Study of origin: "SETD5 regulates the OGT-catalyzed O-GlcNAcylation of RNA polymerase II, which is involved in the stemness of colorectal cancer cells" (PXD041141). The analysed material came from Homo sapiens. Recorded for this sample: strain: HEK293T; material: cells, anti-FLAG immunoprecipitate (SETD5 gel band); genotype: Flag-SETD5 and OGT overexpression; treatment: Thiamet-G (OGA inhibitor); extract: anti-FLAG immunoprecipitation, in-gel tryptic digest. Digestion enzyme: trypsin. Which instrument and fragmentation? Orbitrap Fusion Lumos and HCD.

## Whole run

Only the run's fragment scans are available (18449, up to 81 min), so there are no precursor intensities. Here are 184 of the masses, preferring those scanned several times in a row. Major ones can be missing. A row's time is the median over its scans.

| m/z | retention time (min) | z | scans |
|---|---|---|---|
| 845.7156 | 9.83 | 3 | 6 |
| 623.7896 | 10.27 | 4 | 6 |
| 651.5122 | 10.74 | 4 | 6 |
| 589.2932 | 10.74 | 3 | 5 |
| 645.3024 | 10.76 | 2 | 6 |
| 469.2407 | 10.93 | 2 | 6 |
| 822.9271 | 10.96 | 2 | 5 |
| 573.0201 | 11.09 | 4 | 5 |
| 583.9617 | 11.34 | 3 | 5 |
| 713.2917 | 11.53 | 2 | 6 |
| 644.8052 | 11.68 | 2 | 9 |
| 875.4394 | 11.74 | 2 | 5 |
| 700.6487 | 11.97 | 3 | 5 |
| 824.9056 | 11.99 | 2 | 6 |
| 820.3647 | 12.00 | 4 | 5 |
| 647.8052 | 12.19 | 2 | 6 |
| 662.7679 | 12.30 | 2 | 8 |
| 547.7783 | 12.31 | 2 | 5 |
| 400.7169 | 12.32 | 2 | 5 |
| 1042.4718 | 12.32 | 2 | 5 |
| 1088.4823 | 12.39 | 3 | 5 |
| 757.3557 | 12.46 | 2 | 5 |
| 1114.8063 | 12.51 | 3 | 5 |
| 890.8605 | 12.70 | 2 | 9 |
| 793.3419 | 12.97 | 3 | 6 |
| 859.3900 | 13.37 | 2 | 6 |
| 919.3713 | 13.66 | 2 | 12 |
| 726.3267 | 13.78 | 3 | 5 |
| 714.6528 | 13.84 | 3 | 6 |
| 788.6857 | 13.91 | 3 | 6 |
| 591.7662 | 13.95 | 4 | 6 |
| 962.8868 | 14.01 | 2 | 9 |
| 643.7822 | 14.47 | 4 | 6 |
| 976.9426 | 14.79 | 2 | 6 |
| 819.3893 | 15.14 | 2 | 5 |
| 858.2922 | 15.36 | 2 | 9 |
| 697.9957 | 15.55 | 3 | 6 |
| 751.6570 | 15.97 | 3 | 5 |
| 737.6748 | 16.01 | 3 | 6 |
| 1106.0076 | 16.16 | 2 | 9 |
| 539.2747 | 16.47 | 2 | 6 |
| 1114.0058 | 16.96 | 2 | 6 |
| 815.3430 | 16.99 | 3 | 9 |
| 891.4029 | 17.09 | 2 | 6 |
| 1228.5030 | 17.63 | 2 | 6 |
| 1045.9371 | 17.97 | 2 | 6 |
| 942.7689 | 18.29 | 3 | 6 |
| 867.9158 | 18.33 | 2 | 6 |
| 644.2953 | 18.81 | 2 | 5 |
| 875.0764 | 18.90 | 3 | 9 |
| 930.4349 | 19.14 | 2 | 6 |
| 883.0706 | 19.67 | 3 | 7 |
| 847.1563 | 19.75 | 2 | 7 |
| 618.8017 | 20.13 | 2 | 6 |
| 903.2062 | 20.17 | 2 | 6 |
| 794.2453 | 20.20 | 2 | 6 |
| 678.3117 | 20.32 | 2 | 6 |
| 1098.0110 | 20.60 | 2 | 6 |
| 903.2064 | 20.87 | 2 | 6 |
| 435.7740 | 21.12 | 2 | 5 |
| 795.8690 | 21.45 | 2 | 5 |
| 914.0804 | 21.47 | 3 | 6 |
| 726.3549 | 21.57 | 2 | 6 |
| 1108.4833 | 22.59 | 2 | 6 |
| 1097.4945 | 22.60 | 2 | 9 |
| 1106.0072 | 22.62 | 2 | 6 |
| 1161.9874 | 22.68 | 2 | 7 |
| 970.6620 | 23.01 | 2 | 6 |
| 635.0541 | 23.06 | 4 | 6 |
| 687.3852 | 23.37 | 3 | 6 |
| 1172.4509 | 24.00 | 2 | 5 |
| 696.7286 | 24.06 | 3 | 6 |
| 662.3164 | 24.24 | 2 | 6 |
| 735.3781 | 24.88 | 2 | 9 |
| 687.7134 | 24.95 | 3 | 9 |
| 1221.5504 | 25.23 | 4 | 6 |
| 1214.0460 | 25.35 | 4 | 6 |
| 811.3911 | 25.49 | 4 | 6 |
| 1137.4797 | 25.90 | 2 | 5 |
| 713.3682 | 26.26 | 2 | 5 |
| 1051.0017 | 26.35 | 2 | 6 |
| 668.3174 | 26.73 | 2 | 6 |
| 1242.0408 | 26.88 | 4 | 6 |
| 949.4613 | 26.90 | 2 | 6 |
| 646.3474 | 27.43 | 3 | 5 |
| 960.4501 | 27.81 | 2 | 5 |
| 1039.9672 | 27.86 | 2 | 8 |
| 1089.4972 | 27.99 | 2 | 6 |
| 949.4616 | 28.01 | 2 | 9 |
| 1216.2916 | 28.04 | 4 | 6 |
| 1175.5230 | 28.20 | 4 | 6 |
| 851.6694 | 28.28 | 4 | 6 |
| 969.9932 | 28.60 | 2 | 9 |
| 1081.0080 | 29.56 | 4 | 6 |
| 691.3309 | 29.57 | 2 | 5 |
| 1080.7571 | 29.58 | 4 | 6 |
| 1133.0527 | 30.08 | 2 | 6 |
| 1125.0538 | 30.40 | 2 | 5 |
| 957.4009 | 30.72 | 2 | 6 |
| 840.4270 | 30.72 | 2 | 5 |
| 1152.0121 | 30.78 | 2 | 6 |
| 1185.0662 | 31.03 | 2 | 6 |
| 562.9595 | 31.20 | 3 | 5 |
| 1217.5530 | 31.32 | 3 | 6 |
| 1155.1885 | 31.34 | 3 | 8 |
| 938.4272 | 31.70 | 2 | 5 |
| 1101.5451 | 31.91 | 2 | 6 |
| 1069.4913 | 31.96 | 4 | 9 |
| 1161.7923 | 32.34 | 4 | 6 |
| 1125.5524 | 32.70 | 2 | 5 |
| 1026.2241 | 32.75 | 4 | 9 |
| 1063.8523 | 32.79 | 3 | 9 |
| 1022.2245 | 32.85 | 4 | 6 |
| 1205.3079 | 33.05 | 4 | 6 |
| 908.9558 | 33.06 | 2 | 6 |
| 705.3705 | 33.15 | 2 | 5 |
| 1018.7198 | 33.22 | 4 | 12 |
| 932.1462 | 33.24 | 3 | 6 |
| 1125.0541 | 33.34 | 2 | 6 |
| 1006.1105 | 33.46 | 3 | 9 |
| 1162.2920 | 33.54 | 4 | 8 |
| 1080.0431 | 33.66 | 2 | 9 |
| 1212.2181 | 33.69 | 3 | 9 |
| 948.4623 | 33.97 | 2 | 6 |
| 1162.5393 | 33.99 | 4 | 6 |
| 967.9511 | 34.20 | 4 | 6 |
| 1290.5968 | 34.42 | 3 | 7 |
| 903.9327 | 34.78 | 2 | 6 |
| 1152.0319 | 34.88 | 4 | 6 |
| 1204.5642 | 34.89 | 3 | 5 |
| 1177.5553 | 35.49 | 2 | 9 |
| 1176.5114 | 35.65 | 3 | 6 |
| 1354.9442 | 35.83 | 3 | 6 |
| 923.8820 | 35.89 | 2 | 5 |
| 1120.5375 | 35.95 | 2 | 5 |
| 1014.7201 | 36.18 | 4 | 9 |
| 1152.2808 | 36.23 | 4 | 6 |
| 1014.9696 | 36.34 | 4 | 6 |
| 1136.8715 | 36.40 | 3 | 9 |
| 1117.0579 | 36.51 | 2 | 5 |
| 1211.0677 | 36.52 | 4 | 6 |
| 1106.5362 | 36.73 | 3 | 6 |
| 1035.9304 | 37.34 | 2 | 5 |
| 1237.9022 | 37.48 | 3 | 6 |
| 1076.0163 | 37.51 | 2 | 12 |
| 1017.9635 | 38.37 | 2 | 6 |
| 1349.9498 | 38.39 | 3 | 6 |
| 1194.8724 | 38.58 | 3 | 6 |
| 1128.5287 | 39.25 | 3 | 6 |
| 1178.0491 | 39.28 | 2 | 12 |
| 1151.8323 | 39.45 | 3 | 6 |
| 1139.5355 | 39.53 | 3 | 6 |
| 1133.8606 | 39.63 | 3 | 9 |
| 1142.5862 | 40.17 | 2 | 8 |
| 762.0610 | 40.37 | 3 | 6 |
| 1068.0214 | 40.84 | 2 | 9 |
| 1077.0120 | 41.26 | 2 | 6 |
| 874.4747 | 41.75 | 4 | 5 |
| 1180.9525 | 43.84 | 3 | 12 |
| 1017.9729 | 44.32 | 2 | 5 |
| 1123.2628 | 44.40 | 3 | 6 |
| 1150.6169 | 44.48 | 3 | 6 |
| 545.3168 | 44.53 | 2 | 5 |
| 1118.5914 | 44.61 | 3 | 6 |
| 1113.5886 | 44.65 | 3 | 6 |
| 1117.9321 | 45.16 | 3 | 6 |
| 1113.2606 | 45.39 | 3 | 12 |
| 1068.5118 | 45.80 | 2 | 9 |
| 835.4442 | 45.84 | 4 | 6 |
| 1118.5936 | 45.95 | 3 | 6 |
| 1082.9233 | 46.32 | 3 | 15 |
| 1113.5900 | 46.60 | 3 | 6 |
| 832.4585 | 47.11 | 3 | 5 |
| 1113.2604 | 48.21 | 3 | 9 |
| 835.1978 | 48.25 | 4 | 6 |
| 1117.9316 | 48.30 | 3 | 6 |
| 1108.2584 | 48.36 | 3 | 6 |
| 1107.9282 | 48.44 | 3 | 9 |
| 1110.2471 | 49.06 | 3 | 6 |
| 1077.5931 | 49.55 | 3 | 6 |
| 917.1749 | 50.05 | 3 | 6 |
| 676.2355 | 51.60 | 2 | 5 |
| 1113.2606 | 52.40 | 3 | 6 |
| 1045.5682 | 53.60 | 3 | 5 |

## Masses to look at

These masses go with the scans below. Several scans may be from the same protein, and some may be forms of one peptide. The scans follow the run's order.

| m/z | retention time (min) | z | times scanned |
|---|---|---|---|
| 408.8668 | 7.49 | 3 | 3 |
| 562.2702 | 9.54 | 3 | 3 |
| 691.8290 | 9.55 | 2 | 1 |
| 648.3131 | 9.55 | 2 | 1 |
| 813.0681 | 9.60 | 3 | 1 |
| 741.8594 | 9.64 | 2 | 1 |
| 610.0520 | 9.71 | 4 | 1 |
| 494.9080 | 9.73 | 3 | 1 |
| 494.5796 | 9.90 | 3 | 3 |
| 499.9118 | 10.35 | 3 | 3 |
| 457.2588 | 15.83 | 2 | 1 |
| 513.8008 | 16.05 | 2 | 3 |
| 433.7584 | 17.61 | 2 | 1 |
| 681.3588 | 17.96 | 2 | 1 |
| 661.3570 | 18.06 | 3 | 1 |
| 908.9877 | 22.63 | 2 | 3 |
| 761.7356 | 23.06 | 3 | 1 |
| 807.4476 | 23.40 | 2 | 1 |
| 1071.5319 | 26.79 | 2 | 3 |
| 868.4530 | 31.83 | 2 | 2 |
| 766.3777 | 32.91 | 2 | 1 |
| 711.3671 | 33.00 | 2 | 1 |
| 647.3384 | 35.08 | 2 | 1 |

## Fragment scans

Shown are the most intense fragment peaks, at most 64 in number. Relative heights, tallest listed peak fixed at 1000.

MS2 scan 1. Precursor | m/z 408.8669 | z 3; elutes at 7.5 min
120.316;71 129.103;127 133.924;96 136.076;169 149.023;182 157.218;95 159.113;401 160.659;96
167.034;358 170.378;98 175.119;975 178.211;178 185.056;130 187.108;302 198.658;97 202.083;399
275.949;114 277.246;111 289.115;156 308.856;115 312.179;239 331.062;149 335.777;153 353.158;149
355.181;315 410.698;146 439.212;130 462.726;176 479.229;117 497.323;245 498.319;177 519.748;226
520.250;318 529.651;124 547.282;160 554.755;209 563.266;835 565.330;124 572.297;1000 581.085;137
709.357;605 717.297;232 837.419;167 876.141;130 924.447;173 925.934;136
ID: VSNSQHYPHR
How sure: 99%
Marked peaks:
Y immonium	136.076
a2	159.113
y1	175.119
b2	187.108
internal SN	202.083
internal SNS	289.115
y2	312.179
internal SQH	353.158
y5^2+	355.181
y6-NH3^2+	410.698
y7^2+	462.726
y8^2+	519.748
y9-NH3^2+	554.755
y9^2+	563.266
y4	572.297
y5	709.357
y6	837.419
y7	924.447

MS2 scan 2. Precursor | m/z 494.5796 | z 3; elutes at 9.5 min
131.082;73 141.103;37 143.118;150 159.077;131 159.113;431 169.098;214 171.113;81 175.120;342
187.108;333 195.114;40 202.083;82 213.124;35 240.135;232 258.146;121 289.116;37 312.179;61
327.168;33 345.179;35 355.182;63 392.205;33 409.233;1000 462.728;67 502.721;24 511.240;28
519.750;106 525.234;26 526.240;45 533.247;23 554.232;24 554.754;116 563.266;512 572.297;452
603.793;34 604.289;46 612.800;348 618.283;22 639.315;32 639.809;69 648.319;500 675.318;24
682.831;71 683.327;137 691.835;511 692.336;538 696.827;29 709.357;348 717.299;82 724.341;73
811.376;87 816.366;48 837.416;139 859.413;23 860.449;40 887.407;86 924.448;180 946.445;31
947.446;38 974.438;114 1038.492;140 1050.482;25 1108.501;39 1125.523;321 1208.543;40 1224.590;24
Against scan 1, the neutral mass is about 257.14 Da heavier. The peaks in common include that scan's y4, y5, y5^2+, y6, y7, y7^2+, y8^2+ and y9^2+.
ID: VSAVSNSQHYPHR
How sure: 99%
Marked peaks:
internal SA-CO	131.082
internal AV-CO	143.118
internal SA	159.077
a2	159.113
b2-H2O	169.098
internal AV	171.113
y1	175.120
b2	187.108
internal SN	202.083
b3-H2O	240.135
b3	258.146
internal SNS	289.116
y2	312.179
internal SAVS	345.179
y5^2+	355.182
y3-NH3	392.205
y3	409.233
y7^2+	462.728
y8-NH3^2+	511.240
y8^2+	519.750
internal QHYP	526.240
y9-NH3^2+	554.754
y9^2+	563.266
y4	572.297
y10-H2O^2+	603.793
y10-NH3^2+	604.289
y10^2+	612.800
y11-H2O^2+	639.315
y11-NH3^2+	639.809
y11^2+	648.319
y12-H2O^2+	682.831
y12-NH3^2+	683.327
y12^2+	691.835
y5-NH3	692.336
y5	709.357
y6	837.416
y7	924.448
y8	1038.492
y9-NH3	1108.501
y9	1125.523
y10	1224.590

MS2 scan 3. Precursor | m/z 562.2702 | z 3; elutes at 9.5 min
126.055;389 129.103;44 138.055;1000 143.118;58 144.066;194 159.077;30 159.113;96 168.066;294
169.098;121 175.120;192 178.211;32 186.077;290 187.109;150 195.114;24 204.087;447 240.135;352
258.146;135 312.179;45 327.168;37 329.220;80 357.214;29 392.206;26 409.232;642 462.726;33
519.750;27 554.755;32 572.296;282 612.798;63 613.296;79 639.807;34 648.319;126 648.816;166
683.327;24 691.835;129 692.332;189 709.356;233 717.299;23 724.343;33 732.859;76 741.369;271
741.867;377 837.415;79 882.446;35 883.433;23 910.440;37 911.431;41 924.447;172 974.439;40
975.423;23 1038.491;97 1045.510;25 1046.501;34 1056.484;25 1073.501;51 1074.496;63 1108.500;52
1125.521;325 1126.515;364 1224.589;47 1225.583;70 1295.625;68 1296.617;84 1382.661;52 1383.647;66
ID: VSAVSNSQHYPHR plus O-linked sugar of composition HexNAc1 (+203.079 Da), site not determined
How sure: 90%
Marked peaks:
ox HexNAc fragment	138.055
ox HexNAc fragment	144.066
internal SA	159.077
a2	159.113
ox HexNAc-2H2O	168.066
b2-H2O	169.098
y1	175.120
ox HexNAc-H2O	186.077
b2	187.109
ox HexNAc	204.087
b3-H2O	240.135
b3	258.146
y2	312.179
a4	329.220
b4	357.214
y3-NH3	392.206
y3	409.232
y7^2+	462.726
y8^2+	519.750
y9-NH3^2+	554.755
y4	572.296
y10^2+	612.798
y10^2+ iso1	613.296
y11-NH3^2+	639.807
y11^2+	648.319
y11^2+ iso1	648.816
y12-NH3^2+	683.327
y12^2+	691.835
y5-NH3	692.332
y5	709.356
Y0^2+	741.369
Y0^2+ iso1	741.867
y6	837.415
a9	882.446
b9	910.440
y7	924.447
y8	1038.491
a10	1045.510
b10-NH3	1056.484
b10	1073.501
b10 iso1	1074.496
y9-NH3	1108.500
y9	1125.521
y9 iso1	1126.515
y10	1224.589
y10 iso1	1225.583
y11	1295.625
y11 iso1	1296.617
y12	1382.661

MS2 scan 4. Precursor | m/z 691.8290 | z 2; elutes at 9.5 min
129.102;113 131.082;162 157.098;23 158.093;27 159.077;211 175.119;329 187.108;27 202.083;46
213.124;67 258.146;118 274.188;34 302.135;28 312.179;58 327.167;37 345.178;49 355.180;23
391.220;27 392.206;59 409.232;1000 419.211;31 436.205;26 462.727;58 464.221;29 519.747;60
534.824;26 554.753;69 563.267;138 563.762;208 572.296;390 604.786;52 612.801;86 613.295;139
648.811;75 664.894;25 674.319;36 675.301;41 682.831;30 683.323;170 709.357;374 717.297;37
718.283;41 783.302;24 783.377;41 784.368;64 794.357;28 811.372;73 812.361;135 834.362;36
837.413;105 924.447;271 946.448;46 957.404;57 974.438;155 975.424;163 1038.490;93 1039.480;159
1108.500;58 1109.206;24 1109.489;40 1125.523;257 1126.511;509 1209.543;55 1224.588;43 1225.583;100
Relative to scan 2, this peptide measures about 99.07 Da lighter. The peaks in common include that scan's y7, y7^2+, y8, y8^2+, y9, y9^2+, y10 and y10^2+. Shifted by that mass: that scan's b3 to 159.077 (b2 here).
ID: SAVSNSQHYPHR
How sure: 99%
Marked peaks:
a2	131.082
y1-NH3	158.093
b2	159.077
y1	175.119
internal VS	187.108
internal SN	202.083
b3	258.146
y2	312.179
b4-H2O	327.167
b4	345.178
y3-H2O	391.220
y3-NH3	392.206
y3	409.232
y6^2+	419.211
y7^2+	462.727
y8^2+	519.747
y9-NH3^2+	554.753
y9^2+	563.267
y4	572.296
y10^2+	612.801
b7	674.319
prec-H2O^2+	682.831
prec-NH3^2+	683.323
y5	709.357
a8	783.377
b8	811.372
y6	837.413
y7	924.447
a9	946.448
b9-NH3	957.404
b9	974.438
y8	1038.490
y9-NH3	1108.500
y9	1125.523
y10	1224.588

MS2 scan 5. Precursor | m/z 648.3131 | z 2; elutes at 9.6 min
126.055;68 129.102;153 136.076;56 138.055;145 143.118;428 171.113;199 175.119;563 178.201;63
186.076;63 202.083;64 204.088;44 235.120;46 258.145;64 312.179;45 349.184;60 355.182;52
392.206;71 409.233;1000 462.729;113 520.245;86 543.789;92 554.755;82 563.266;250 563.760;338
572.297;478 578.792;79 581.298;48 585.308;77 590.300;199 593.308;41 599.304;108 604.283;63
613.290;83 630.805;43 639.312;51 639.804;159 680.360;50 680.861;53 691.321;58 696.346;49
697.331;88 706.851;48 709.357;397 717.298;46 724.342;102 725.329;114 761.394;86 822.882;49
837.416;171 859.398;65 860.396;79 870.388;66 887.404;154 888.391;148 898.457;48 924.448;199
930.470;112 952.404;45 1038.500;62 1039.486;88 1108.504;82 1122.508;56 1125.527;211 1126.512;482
Against scan 1, the neutral mass is about 71.03 Da heavier. The peaks in common include scan 1's y2, y4, y5, y5^2+, y6, y7, y7^2+ and y9^2+. Moved by the same mass: scan 1's b2 to 258.145 (b3 here).
ID: AVSNSQHYPHR
How sure: 99%
Marked peaks:
Y immonium	136.076
a2	143.118
b2	171.113
y1	175.119
internal SN	202.083
internal PH	235.120
b3	258.145
y2	312.179
y5^2+	355.182
y3-NH3	392.206
y3	409.233
y7^2+	462.729
y9-NH3^2+	554.755
y9^2+	563.266
y4	572.297
y10-NH3^2+	604.283
prec-H2O^2+	639.312
prec-NH3^2+	639.804
a7	696.346
y5	709.357
b7	724.342
y6	837.416
b8	887.404
y7	924.448
y8	1038.500
y9-NH3	1108.504
y9	1125.527

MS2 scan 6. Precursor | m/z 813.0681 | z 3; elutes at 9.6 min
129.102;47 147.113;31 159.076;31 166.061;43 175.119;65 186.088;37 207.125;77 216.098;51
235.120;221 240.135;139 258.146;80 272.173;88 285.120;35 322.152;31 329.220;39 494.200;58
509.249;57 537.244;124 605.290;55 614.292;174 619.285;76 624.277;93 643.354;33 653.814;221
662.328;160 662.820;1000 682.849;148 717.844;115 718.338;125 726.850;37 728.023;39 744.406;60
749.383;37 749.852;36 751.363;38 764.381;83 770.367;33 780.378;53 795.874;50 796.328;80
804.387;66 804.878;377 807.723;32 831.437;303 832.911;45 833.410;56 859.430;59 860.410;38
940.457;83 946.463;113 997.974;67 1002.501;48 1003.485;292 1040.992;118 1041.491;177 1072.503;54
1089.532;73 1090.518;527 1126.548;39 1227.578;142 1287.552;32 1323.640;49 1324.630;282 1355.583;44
ID: no peptide assigned

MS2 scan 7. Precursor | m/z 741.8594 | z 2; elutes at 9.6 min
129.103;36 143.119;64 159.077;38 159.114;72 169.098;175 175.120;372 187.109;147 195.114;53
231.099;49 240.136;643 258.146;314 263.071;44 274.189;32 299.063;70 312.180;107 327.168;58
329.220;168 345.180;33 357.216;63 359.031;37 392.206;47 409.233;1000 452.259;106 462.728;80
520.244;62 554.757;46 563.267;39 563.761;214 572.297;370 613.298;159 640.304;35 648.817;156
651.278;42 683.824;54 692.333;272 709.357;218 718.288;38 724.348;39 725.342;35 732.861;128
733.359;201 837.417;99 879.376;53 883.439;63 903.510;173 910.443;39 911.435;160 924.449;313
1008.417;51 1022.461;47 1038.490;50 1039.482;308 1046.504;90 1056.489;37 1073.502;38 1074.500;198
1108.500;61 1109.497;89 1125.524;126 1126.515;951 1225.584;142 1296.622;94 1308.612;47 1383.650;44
Against scan 2, this peptide measures about 0.99 Da heavier. Recurring here: that scan's y1, y2, y3, y4, y5, y6, y7 and y7^2+. Moved by the same mass, divided by the ion's charge: that scan's y8 to 1039.482, y8^2+ to 520.244, y9 to 1126.515, y9^2+ to 563.761, y10 to 1225.584.
ID: VSAVSN[Deamidated]SQHYPHR
How sure: 99%
Marked peaks:
internal SA	159.077
a2	159.114
b2-H2O	169.098
y1	175.120
b2	187.109
b3-H2O	240.136
b3	258.146
y2	312.180
a4	329.220
internal SAVS	345.180
b4	357.216
y3-NH3	392.206
y3	409.233
y7^2+	462.728
y8^2+	520.244
y9-H2O^2+	554.757
y9^2+	563.761
y4	572.297
y10^2+	613.298
y11-NH3^2+	640.304
y11^2+	648.817
y12-NH3^2+	683.824
y12^2+	692.333
y5	709.357
prec-H2O^2+	732.861
prec-NH3^2+	733.359
y6	837.417
a9	883.439
b9	911.435
y7	924.449
y8-NH3	1022.461
y8	1039.482
a10	1046.504
b10-H2O	1056.489
b10	1074.500
y9-H2O	1108.500
y9-NH3	1109.497
y9	1126.515
y10	1225.584
y11	1296.622
b12	1308.612
y12	1383.650

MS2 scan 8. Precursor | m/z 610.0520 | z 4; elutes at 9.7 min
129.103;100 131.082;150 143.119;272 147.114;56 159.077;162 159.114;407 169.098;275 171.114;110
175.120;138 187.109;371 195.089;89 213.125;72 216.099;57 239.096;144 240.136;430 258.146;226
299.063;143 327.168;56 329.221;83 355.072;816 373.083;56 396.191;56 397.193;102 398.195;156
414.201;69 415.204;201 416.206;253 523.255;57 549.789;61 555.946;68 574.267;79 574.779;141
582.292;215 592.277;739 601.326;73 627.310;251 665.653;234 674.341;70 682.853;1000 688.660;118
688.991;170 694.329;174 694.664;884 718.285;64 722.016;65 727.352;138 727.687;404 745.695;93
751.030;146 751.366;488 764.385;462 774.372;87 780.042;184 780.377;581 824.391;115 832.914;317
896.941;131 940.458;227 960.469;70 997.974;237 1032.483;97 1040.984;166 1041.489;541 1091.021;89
Compared with scan 2, this peptide measures about 955.46 Da heavier. Recurring here: scan 2's b2, b3 and y1. Moved by the same mass, divided by the ion's charge: scan 2's y5^2+ to 832.914 (y14^2+ here), y7^2+ to 940.458 (y16^2+ here), y9^2+ to 1040.984 (y18^2+ here).
ID: VSAVSNSQHYPHR[Methyl]GSGGVHQYR
How sure: 80%
Marked peaks:
internal SA-CO	131.082
internal AV-CO	143.119
internal SA	159.077
a2	159.114
b2-H2O	169.098
internal AV	171.114
y1	175.120
b2	187.109
internal SQ	216.099
b3-H2O	240.136
b3	258.146
y16^3+	627.310
y12-NH3^2+	674.341
y12^2+	682.853
y18^3+	694.329
y19^3+	727.352
y20^3+	751.030
y13^2+	764.385
y21^3+	780.042
y14-NH3^2+	824.391
y14^2+	832.914
y15^2+	896.941
y16^2+	940.458
y9	960.469
y18-NH3^2+	1032.483
y18^2+	1040.984

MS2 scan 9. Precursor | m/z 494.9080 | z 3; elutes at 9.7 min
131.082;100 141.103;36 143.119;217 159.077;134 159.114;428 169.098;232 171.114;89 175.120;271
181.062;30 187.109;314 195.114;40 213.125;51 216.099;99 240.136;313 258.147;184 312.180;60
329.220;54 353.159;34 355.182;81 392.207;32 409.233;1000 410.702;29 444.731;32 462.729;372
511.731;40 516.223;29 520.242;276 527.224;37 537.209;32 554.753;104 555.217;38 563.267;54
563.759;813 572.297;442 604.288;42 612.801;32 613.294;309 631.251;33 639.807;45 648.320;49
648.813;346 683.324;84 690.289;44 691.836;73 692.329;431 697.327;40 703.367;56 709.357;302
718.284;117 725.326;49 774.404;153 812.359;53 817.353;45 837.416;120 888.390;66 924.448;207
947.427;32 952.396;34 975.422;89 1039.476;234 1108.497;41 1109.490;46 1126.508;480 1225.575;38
The same neutral mass as scan 7, in a different charge state and at about the same time. Shared peaks include that scan's y8, y8^2+, y9, y9^2+, y10, y10^2+, y11^2+ and y12^2+.
ID: VSAVSN[Deamidated]SQHYPHR
How sure: 99%
Marked peaks:
internal SA-CO	131.082
internal AV-CO	143.119
internal SA	159.077
a2	159.114
b2-H2O	169.098
internal AV	171.114
y1	175.120
b2	187.109
internal SQ	216.099
b3-H2O	240.136
b3	258.147
y2	312.180
internal SQH	353.159
y5^2+	355.182
y3-NH3	392.207
y3	409.233
y6-NH3^2+	410.702
y7^2+	462.729
y8-NH3^2+	511.731
internal SQHY	516.223
y8^2+	520.242
y9-H2O^2+	554.753
y9^2+	563.759
y4	572.297
y10-H2O^2+	604.288
y10^2+	613.294
y11-H2O^2+	639.807
y11^2+	648.813
y12-H2O^2+	683.324
y12^2+	692.329
y5	709.357
y6	837.416
y7	924.448
y8	1039.476
y9-H2O	1108.497
y9-NH3	1109.490
y9	1126.508
y10	1225.575

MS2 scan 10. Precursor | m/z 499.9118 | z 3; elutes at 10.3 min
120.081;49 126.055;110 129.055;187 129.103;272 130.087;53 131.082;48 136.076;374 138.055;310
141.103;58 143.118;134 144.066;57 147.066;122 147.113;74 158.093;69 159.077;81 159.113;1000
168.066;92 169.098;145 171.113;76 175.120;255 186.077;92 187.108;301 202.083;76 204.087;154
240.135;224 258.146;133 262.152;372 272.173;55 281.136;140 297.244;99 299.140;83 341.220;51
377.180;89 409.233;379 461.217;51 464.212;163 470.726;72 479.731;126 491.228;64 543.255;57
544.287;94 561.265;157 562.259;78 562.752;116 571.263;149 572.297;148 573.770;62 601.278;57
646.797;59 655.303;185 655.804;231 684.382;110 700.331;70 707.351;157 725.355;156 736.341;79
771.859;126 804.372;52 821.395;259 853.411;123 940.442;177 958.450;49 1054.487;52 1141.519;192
Against scan 2, this peptide measures about 16.00 Da heavier. Shared peaks include scan 2's b2, b3, y1, y3 and y4. Moved by the same mass, divided by the ion's charge: scan 2's y5 to 725.355, y6 to 853.411, y7 to 940.442, y7^2+ to 470.726, y8 to 1054.487.
ID: VSAVSNSQH[Oxidation]YPHR
How sure: 90%
Marked peaks:
internal SA-CO	131.082
Y immonium	136.076
internal AV-CO	143.118
y1-NH3	158.093
internal SA	159.077
a2	159.113
b2-H2O	169.098
internal AV	171.113
y1	175.120
b2	187.108
internal SN	202.083
b3-H2O	240.135
b3	258.146
y3	409.233
y7^2+	470.726
y9-H2O^2+	562.259
y9-NH3^2+	562.752
y9^2+	571.263
y4	572.297
y5	725.355
y6	853.411
y7	940.442
y8	1054.487
y9	1141.519

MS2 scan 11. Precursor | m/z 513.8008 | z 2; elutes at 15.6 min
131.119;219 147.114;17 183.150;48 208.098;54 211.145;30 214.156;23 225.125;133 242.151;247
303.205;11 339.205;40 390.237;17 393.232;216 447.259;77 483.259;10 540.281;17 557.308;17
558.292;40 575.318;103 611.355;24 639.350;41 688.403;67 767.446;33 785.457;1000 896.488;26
ID: LQPLQGSGVK
How sure: 99%
Marked peaks:
y1	147.114
internal PL-CO	183.150
internal PL	211.145
a2	214.156
b2-NH3	225.125
b2	242.151
y3	303.205
b3	339.205
y4	390.237
y8^2+	393.232
y5	447.259
internal PLQGS	483.259
internal PLQGSG	540.281
y6-H2O	557.308
y6-NH3	558.292
y6	575.318
y7	688.403
y8-H2O	767.446
y8	785.457
y9-NH3	896.488

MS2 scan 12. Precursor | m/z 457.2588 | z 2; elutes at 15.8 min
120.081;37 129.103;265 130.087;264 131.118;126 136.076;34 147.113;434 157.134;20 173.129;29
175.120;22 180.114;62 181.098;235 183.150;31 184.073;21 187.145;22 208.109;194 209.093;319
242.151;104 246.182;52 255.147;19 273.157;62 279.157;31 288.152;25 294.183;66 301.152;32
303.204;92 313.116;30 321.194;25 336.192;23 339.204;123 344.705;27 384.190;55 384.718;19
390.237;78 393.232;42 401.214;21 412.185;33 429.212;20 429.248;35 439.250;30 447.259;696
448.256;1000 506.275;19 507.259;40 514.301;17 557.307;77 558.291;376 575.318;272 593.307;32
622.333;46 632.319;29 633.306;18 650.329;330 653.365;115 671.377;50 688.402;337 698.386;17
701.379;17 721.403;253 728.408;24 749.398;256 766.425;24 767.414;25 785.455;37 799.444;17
Compared with scan 11, the neutral mass is about 113.08 Da lighter. The peaks in common include that scan's y1, y3, y4, y5, y6, y7, y8 and y8^2+.
ID: QPLQGSGVK
How sure: 99%
Marked peaks:
y1-H2O	129.103
y1-NH3	130.087
y1	147.113
b2-H2O	208.109
b2-NH3	209.093
internal LQ	242.151
y2	246.182
y6-H2O^2+	279.157
internal GSGV	301.152
y3	303.204
b3-H2O	321.194
y7-NH3^2+	336.192
b3	339.204
y7^2+	344.705
y8-NH3^2+	384.718
y4	390.237
y8^2+	393.232
y5-H2O	429.248
y5	447.259
prec-H2O^2+	448.256
b5-H2O	506.275
b5-NH3	507.259
y6-H2O	557.307
y6-NH3	558.291
y6	575.318
b6-H2O	593.307
b7-H2O	650.329
y7-NH3	671.377
y7	688.402
b8-H2O	749.398
b8	767.414
y8	785.455

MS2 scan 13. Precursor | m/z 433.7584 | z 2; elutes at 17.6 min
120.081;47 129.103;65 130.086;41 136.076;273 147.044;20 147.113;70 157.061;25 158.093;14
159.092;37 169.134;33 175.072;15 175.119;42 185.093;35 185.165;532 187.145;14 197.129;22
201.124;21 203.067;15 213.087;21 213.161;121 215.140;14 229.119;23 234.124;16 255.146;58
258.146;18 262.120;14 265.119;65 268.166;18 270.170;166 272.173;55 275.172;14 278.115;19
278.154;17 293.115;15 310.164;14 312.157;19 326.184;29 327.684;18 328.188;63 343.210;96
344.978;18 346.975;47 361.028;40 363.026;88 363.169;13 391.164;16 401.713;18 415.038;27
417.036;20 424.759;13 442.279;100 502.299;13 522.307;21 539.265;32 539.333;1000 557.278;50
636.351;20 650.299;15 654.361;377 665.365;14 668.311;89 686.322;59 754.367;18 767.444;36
ID: VIDPVAPR
How sure: 99%
Marked peaks:
y1-NH3	158.093
internal PV-CO	169.134
y1	175.119
internal DP-CO	185.093
a2	185.165
internal PV	197.129
internal ID-CO	201.124
internal DP	213.087
b2	213.161
internal ID	229.119
y2-NH3	255.146
internal PVA	268.166
y5^2+	270.170
y2	272.173
internal DPV	312.157
y3-NH3	326.184
y6^2+	327.684
b3	328.188
y3	343.210
prec-H2O^2+	424.759
y4	442.279
y5-NH3	522.307
y5	539.333
y6-H2O	636.351
y6	654.361
y7	767.444

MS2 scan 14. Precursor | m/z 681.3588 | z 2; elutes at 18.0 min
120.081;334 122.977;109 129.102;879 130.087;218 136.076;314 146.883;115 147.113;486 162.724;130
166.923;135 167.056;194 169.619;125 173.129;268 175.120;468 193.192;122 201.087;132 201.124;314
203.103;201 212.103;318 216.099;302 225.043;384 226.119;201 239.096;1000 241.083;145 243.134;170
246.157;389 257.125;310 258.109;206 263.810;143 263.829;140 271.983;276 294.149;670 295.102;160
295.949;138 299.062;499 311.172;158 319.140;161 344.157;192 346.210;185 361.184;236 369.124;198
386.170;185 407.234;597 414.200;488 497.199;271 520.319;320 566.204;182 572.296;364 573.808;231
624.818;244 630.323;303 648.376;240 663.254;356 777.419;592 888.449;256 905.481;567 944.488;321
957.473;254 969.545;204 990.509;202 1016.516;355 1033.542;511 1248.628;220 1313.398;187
ID: ISQQQEQLLM[Oxidation]K
How sure: 99%
Marked peaks:
y1-H2O	129.102
y1-NH3	130.087
y1	147.113
a2	173.129
b2	201.124
y2	294.149
b3-H2O	311.172
internal SQQ	344.157
internal QQE	386.170
y3	407.234
y4	520.319
y9-H2O^2+	572.296
y10^2+	624.818
y5	648.376
y6	777.419
y7-NH3	888.449
y7	905.481
y8-CH4SO	969.545
y8-NH3	1016.516
y8	1033.542
y10	1248.628

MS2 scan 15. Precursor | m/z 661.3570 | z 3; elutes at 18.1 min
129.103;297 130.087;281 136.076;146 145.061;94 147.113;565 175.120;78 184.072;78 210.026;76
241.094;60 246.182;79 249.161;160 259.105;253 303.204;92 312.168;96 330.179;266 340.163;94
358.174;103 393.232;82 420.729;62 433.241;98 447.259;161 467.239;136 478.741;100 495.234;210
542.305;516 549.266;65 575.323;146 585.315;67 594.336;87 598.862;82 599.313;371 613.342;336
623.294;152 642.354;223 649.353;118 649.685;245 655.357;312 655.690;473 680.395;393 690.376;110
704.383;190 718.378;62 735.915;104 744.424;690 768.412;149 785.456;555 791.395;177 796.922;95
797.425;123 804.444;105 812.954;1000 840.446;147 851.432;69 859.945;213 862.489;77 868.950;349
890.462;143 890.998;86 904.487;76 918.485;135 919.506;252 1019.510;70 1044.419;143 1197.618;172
Compared with scan 11, the neutral mass is about 955.46 Da heavier. The peaks in common include scan 11's y1, y3, y5, y6, y8 and y8^2+. Moved by the same mass: that scan's b2 to 1197.618 (b11 here).
ID: GSGGVHQYR[Methyl]LQPLQGSGVK
How sure: 90%
Marked peaks:
y1-H2O	129.103
y1-NH3	130.087
Y immonium	136.076
b2	145.061
y1	147.113
b3-H2O	184.072
b4-H2O	241.094
y2	246.182
b4	259.105
y3	303.204
a5	330.179
b5-H2O	340.163
b5	358.174
y8^2+	393.232
y5	447.259
a6	467.239
b9^2+	478.741
b6	495.234
y6	575.323
y16^3+	594.336
y11^2+	598.862
b11^2+	599.313
y17^3+	613.342
b7	623.294
y18^3+	642.354
prec-H2O^3+	655.357
prec-NH3^3+	655.690
y12^2+	680.395
b13^2+	704.383
y13-NH3^2+	735.915
y13^2+	744.424
b14^2+	768.412
y8	785.456
b15^2+	796.922
b15^2+ iso1	797.425
y14-NH3^2+	804.444
y14^2+	812.954
b16^2+	840.446
b17-H2O^2+	859.945
y15^2+	862.489
b17^2+	868.950
y16^2+	890.998
b18^2+	918.485
y17^2+	919.506
b11	1197.618

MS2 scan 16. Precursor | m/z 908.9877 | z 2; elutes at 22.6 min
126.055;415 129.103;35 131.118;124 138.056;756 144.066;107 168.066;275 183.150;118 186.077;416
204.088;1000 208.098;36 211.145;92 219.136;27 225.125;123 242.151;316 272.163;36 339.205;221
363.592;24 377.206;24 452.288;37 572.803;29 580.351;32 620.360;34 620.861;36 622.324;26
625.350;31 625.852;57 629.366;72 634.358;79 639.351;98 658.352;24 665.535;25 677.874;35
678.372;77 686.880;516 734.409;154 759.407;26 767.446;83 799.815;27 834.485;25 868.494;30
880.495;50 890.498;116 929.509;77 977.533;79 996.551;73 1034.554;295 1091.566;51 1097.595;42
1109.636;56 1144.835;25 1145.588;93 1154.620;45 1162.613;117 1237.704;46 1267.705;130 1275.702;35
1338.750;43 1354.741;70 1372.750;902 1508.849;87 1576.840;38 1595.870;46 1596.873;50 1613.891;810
ID: LQPLQGSGVKTQTGLS + O-linked sugar of composition HexNAc1 (+203.079 Da) (site open)
How sure: 90%
Marked peaks:
ox HexNAc fragment	138.056
ox HexNAc fragment	144.066
ox HexNAc-2H2O	168.066
internal PL-CO	183.150
ox HexNAc-H2O	186.077
ox HexNAc	204.088
internal PL	211.145
y2	219.136
b2-NH3	225.125
b2	242.151
internal TGL	272.163
b3	339.205
y4	377.206
b4	452.288
y12-H2O^2+	572.803
b5	580.351
y14-H2O^2+	677.874
y14-NH3^2+	678.372
y14^2+	686.880
y7	734.409
b9	880.495
y9	890.498
y10	977.533
y11	1034.554
b11	1109.636
y12-NH3	1145.588
y12	1162.613
b12	1237.704
y13	1275.702
b13	1338.750
y14-H2O	1354.741
y14	1372.750
b15	1508.849
Y0	1613.891

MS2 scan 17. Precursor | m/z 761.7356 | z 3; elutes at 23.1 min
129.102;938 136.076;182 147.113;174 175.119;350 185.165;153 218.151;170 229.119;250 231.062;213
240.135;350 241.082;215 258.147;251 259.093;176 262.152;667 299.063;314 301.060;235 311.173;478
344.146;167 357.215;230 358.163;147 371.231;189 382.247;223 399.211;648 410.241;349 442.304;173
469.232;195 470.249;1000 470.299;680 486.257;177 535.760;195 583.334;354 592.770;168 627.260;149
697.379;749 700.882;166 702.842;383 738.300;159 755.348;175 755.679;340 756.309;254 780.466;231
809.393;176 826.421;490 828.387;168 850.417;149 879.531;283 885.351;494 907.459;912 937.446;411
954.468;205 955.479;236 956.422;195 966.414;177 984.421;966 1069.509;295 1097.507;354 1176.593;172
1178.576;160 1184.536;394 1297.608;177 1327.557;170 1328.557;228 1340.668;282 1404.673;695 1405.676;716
ID: KEVIPVNVPEAQEEM[Oxidation]KEVAK
How sure: 99%
Marked peaks:
y1-H2O	129.102
y1	147.113
y2	218.151
b2-H2O	240.135
b2	258.147
internal PVN	311.173
b3	357.215
internal PVNV	410.241
a4	442.304
b4	470.299
y12^2+	702.842
b7	780.466
y14^2+	809.393
b8	879.531
y16^2+	907.459
y17-NH3^2+	955.479
y10	1178.576
y12-CH4SO	1340.668
y12	1404.673
y12 iso1	1405.676

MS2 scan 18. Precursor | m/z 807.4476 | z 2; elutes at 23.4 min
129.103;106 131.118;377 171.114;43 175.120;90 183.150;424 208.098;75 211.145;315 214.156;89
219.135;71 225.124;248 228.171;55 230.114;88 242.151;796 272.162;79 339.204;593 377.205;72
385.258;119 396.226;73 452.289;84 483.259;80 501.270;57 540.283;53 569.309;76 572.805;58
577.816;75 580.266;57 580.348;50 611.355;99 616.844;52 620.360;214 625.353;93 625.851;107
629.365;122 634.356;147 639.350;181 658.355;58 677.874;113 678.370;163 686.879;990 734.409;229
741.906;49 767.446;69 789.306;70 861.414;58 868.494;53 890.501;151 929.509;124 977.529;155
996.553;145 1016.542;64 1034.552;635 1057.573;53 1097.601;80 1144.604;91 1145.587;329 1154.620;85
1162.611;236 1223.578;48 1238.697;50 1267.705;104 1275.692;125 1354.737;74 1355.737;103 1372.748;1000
Relative to scan 11, this peptide measures about 587.29 Da heavier. Recurring here: that scan's b2 and b3. Moved by the same mass: scan 11's y1 to 734.409 (y7 here), y3 to 890.501 (y9 here), y4 to 977.529 (y10 here), y5 to 1034.552 (y11 here), y6 to 1162.611 (y12 here).
ID: LQPLQGSGVKTQTGLS
How sure: 99%
Marked peaks:
internal GL	171.114
internal PL-CO	183.150
internal PL	211.145
a2	214.156
y2	219.135
b2-NH3	225.124
internal VK	228.171
internal TQ	230.114
b2	242.151
internal TGL	272.162
b3	339.204
y4	377.205
internal PLQG	396.226
b4	452.289
internal PLQGS	483.259
internal PLQGSG	540.283
y12-H2O^2+	572.805
b5	580.348
y14-H2O^2+	677.874
y14-NH3^2+	678.370
y14^2+	686.879
y7	734.409
y15-H2O^2+	741.906
y9	890.501
y10	977.529
y11-H2O	1016.542
y11	1034.552
y12-H2O	1144.604
y12-NH3	1145.587
y12	1162.611
y13	1275.692
y14-H2O	1354.737
y14-H2O iso1	1355.737
y14	1372.748

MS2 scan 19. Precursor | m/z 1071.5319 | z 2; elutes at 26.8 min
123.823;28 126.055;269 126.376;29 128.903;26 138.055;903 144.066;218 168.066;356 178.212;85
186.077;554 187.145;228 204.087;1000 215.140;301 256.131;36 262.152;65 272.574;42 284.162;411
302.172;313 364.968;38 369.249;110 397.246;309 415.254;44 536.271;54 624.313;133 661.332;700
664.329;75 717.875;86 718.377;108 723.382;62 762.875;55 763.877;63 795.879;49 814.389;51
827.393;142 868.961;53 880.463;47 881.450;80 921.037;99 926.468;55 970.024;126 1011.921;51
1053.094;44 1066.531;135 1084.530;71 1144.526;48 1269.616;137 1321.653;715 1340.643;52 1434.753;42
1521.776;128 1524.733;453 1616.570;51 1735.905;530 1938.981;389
ID: TISLPSAGQSAVYQASR with O-linked sugar of composition HexNAc2 (+406.159 Da) (unlocalised)
How sure: 90%
Marked peaks:
ox HexNAc fragment	138.055
ox HexNAc fragment	144.066
ox HexNAc-2H2O	168.066
ox HexNAc-H2O	186.077
a2	187.145
ox HexNAc	204.087
b2	215.140
internal PSA	256.131
y2	262.152
b3-H2O	284.162
b3	302.172
b4-H2O	397.246
b4	415.254
y5	624.313
y13^2+	661.332
y14^2+	717.875
y14^2+ iso1	718.377
y6	723.382
y8	881.450
y10	1066.531
y13	1321.653
y14	1434.753
y15	1521.776
Y0	1735.905
Y1	1938.981

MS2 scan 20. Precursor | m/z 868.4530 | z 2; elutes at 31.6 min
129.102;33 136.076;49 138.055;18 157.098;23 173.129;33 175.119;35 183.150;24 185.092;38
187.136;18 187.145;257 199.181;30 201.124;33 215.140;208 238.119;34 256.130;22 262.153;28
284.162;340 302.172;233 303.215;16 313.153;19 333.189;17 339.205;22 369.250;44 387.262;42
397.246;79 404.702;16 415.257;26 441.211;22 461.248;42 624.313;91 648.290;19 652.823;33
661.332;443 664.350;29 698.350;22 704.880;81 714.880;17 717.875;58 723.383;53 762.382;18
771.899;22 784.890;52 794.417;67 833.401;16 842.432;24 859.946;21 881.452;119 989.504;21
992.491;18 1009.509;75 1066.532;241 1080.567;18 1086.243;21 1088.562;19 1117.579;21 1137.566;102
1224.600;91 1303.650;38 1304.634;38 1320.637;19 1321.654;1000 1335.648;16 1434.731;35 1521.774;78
ID: TISLPSAGQSAVYQASR
How sure: 99%
Marked peaks:
Y immonium	136.076
internal PS-CO	157.098
internal IS-CO	173.129
y1	175.119
internal PS	185.092
a2	187.145
internal IS	201.124
b2	215.140
internal PSA-H2O	238.119
internal PSA	256.130
y2	262.153
b3-H2O	284.162
b3	302.172
internal PSAG	313.153
y3	333.189
a4	387.262
b4-H2O	397.246
b4	415.257
internal PSAGQ	441.211
y4	461.248
y5	624.313
y13-NH3^2+	652.823
y13^2+	661.332
y14^2+	717.875
y6	723.383
y7	794.417
prec-NH3^2+	859.946
y8	881.452
y9-NH3	992.491
y9	1009.509
y10	1066.532
y11	1137.566
y12	1224.600
y13-H2O	1303.650
y13-NH3	1304.634
y13	1321.654
y14	1434.731
y15	1521.774

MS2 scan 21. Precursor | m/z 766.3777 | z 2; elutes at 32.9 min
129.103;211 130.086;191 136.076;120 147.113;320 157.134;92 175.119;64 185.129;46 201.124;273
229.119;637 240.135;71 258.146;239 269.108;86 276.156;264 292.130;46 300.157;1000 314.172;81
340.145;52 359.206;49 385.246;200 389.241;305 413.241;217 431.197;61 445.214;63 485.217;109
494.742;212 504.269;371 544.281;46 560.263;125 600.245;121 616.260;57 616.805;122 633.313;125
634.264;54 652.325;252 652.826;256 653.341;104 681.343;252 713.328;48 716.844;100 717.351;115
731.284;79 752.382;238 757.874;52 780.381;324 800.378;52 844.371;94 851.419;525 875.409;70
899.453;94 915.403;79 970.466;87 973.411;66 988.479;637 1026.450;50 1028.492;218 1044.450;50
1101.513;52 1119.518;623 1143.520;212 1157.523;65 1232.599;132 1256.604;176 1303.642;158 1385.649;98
ID: KEAELDVNEELDK
How sure: 75%
Marked peaks:
y1-H2O	129.103
y1-NH3	130.086
y1	147.113
b2-H2O	240.135
b2	258.146
y4	504.269
y5	633.313
prec-NH3^2+	757.874
b8	899.453
b9	1028.492
y11-H2O	1256.604
b12	1385.649
Apparently also in the isolation window: VEAIMHAFENLEK [z=2] - b2 229.119, y2 276.156, b3 300.157, y3 389.241, b4 413.241, b5 544.281, b6 681.343, b7 752.382

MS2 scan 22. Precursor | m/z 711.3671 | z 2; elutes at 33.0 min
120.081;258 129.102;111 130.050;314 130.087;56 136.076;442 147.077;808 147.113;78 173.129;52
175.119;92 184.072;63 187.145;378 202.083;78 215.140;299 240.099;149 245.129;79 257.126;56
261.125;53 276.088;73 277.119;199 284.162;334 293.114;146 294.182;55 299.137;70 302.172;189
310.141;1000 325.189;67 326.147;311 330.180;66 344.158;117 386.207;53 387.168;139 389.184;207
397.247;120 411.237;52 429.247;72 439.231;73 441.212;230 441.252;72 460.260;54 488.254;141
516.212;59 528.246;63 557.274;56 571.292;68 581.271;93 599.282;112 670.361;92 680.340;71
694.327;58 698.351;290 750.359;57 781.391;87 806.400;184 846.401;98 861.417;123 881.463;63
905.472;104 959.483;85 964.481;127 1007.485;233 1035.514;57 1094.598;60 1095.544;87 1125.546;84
Compared with scan 20, this peptide measures about 314.17 Da lighter. Shared peaks include scan 20's b2 and b3. Moved by the same mass: that scan's y4 to 147.077 (y1 here), y5 to 310.141 (y2 here), y13 to 1007.485 (y10 here).
ID: TISLPSAGQSAVYQ
How sure: 85%
Marked peaks:
y1-NH3	130.050
Y immonium	136.076
y1	147.077
a2	187.145
b2	215.140
internal AGQ	257.126
b3-H2O	284.162
y2-NH3	293.114
b3	302.172
y2	310.141
internal SAGQ	344.158
internal QSAV	386.207
b4-H2O	397.247
internal PSAGQ	441.212
internal PSAGQS	528.246
y10	1007.485
b12-H2O	1094.598

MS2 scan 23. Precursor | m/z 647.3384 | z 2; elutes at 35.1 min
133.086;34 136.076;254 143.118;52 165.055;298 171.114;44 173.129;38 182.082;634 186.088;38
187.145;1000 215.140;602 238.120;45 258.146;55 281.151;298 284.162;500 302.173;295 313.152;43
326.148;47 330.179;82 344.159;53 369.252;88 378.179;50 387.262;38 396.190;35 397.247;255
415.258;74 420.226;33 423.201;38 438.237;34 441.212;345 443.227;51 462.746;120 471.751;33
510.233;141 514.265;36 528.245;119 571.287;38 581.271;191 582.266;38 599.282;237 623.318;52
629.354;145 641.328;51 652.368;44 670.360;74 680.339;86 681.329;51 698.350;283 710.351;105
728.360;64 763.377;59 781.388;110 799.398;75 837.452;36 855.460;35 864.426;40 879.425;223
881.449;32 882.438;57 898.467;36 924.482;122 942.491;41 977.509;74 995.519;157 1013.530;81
Relative to scan 22, the neutral mass is about 128.06 Da lighter. Shared peaks include that scan's b2 and b3. Moved by the same mass: scan 22's y2 to 182.082 (y1 here), y10 to 879.425 (y9 here).
ID: TISLPSAGQSAVY
How sure: 99%
Marked peaks:
Y immonium	136.076
internal AV-CO	143.118
internal AV	171.114
y1	182.082
internal GQ	186.088
a2	187.145
b2	215.140
internal SAV	258.146
y2	281.151
b3-H2O	284.162
b3	302.173
internal PSAG	313.152
internal SAGQ	344.159
a4	387.262
b4-H2O	397.247
b4	415.258
internal PSAGQ	441.212
internal PSAGQS	528.245
b7-H2O	652.368
b9-H2O	837.452
b9	855.460
y9	879.425
b10-H2O	924.482
b10	942.491
b11-H2O	995.519
b11	1013.530

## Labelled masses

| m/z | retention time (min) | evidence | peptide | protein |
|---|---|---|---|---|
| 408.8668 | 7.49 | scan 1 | VSNSQHYPHR | SETD5 |
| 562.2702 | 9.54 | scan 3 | VSAVSNSQHYPHR, carrying O-linked sugar of composition HexNAc1 (+203.079 Da) at an undetermined site | SETD5 |
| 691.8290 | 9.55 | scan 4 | SAVSNSQHYPHR | SETD5 |
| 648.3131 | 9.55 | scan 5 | AVSNSQHYPHR | SETD5 |
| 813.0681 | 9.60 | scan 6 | not assigned | - |
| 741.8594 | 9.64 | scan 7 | VSAVSN[Deamidated]SQHYPHR | SETD5 |
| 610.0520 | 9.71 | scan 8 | VSAVSNSQHYPHR[Methyl]GSGGVHQYR (uncertain) | SETD5, if the peptide is right |
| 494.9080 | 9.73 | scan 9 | VSAVSN[Deamidated]SQHYPHR | SETD5 |
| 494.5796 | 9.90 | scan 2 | VSAVSNSQHYPHR | SETD5 |
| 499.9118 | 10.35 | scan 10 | VSAVSNSQH[Oxidation]YPHR | SETD5 |
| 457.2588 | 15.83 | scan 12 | QPLQGSGVK | SETD5 |
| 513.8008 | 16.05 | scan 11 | LQPLQGSGVK | SETD5 |
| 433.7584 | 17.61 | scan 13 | VIDPVAPR | EPRS1 |
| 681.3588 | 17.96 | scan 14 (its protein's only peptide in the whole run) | ISQQQEQLLM[Oxidation]K | CAMSAP1 (rests on one peptide) |
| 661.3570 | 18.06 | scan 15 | GSGGVHQYR[Methyl]LQPLQGSGVK | SETD5 |
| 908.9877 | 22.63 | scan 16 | LQPLQGSGVKTQTGLS + O-linked sugar of composition HexNAc1 (+203.079 Da) (site open) | SETD5 |
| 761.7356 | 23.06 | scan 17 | KEVIPVNVPEAQEEM[Oxidation]KEVAK | EPRS1 |
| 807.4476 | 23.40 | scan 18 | LQPLQGSGVKTQTGLS | SETD5 |
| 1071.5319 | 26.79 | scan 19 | TISLPSAGQSAVYQASR + O-linked sugar of composition HexNAc2 (+406.159 Da) (site open) | SETD5 |
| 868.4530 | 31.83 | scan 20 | TISLPSAGQSAVYQASR | SETD5 |
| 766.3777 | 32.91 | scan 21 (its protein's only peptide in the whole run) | KEAELDVNEELDK (uncertain) | PAFAH1B1, if the peptide is right (rests on one peptide) |
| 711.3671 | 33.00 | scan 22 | TISLPSAGQSAVYQ | SETD5 |
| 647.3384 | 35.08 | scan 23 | TISLPSAGQSAVY | SETD5 |

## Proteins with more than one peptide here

- Scans 1, 2, 3, 4, 5, 7, 9, 10, 11, 12, 15, 16, 18, 19, 20, 22 and 23: 11 peptides of Histone-lysine N-methyltransferase SETD5 (SETD5, Q9C0A6). These scans cover residues 1388-1442 of its 1442 residues. Scan 8 may belong here too.
- Scans 13 and 17: 2 peptides of Bifunctional glutamate/proline--tRNA ligase (EPRS1, P07814). These scans cover residues 499-506 and 513-532 of its 1512 residues.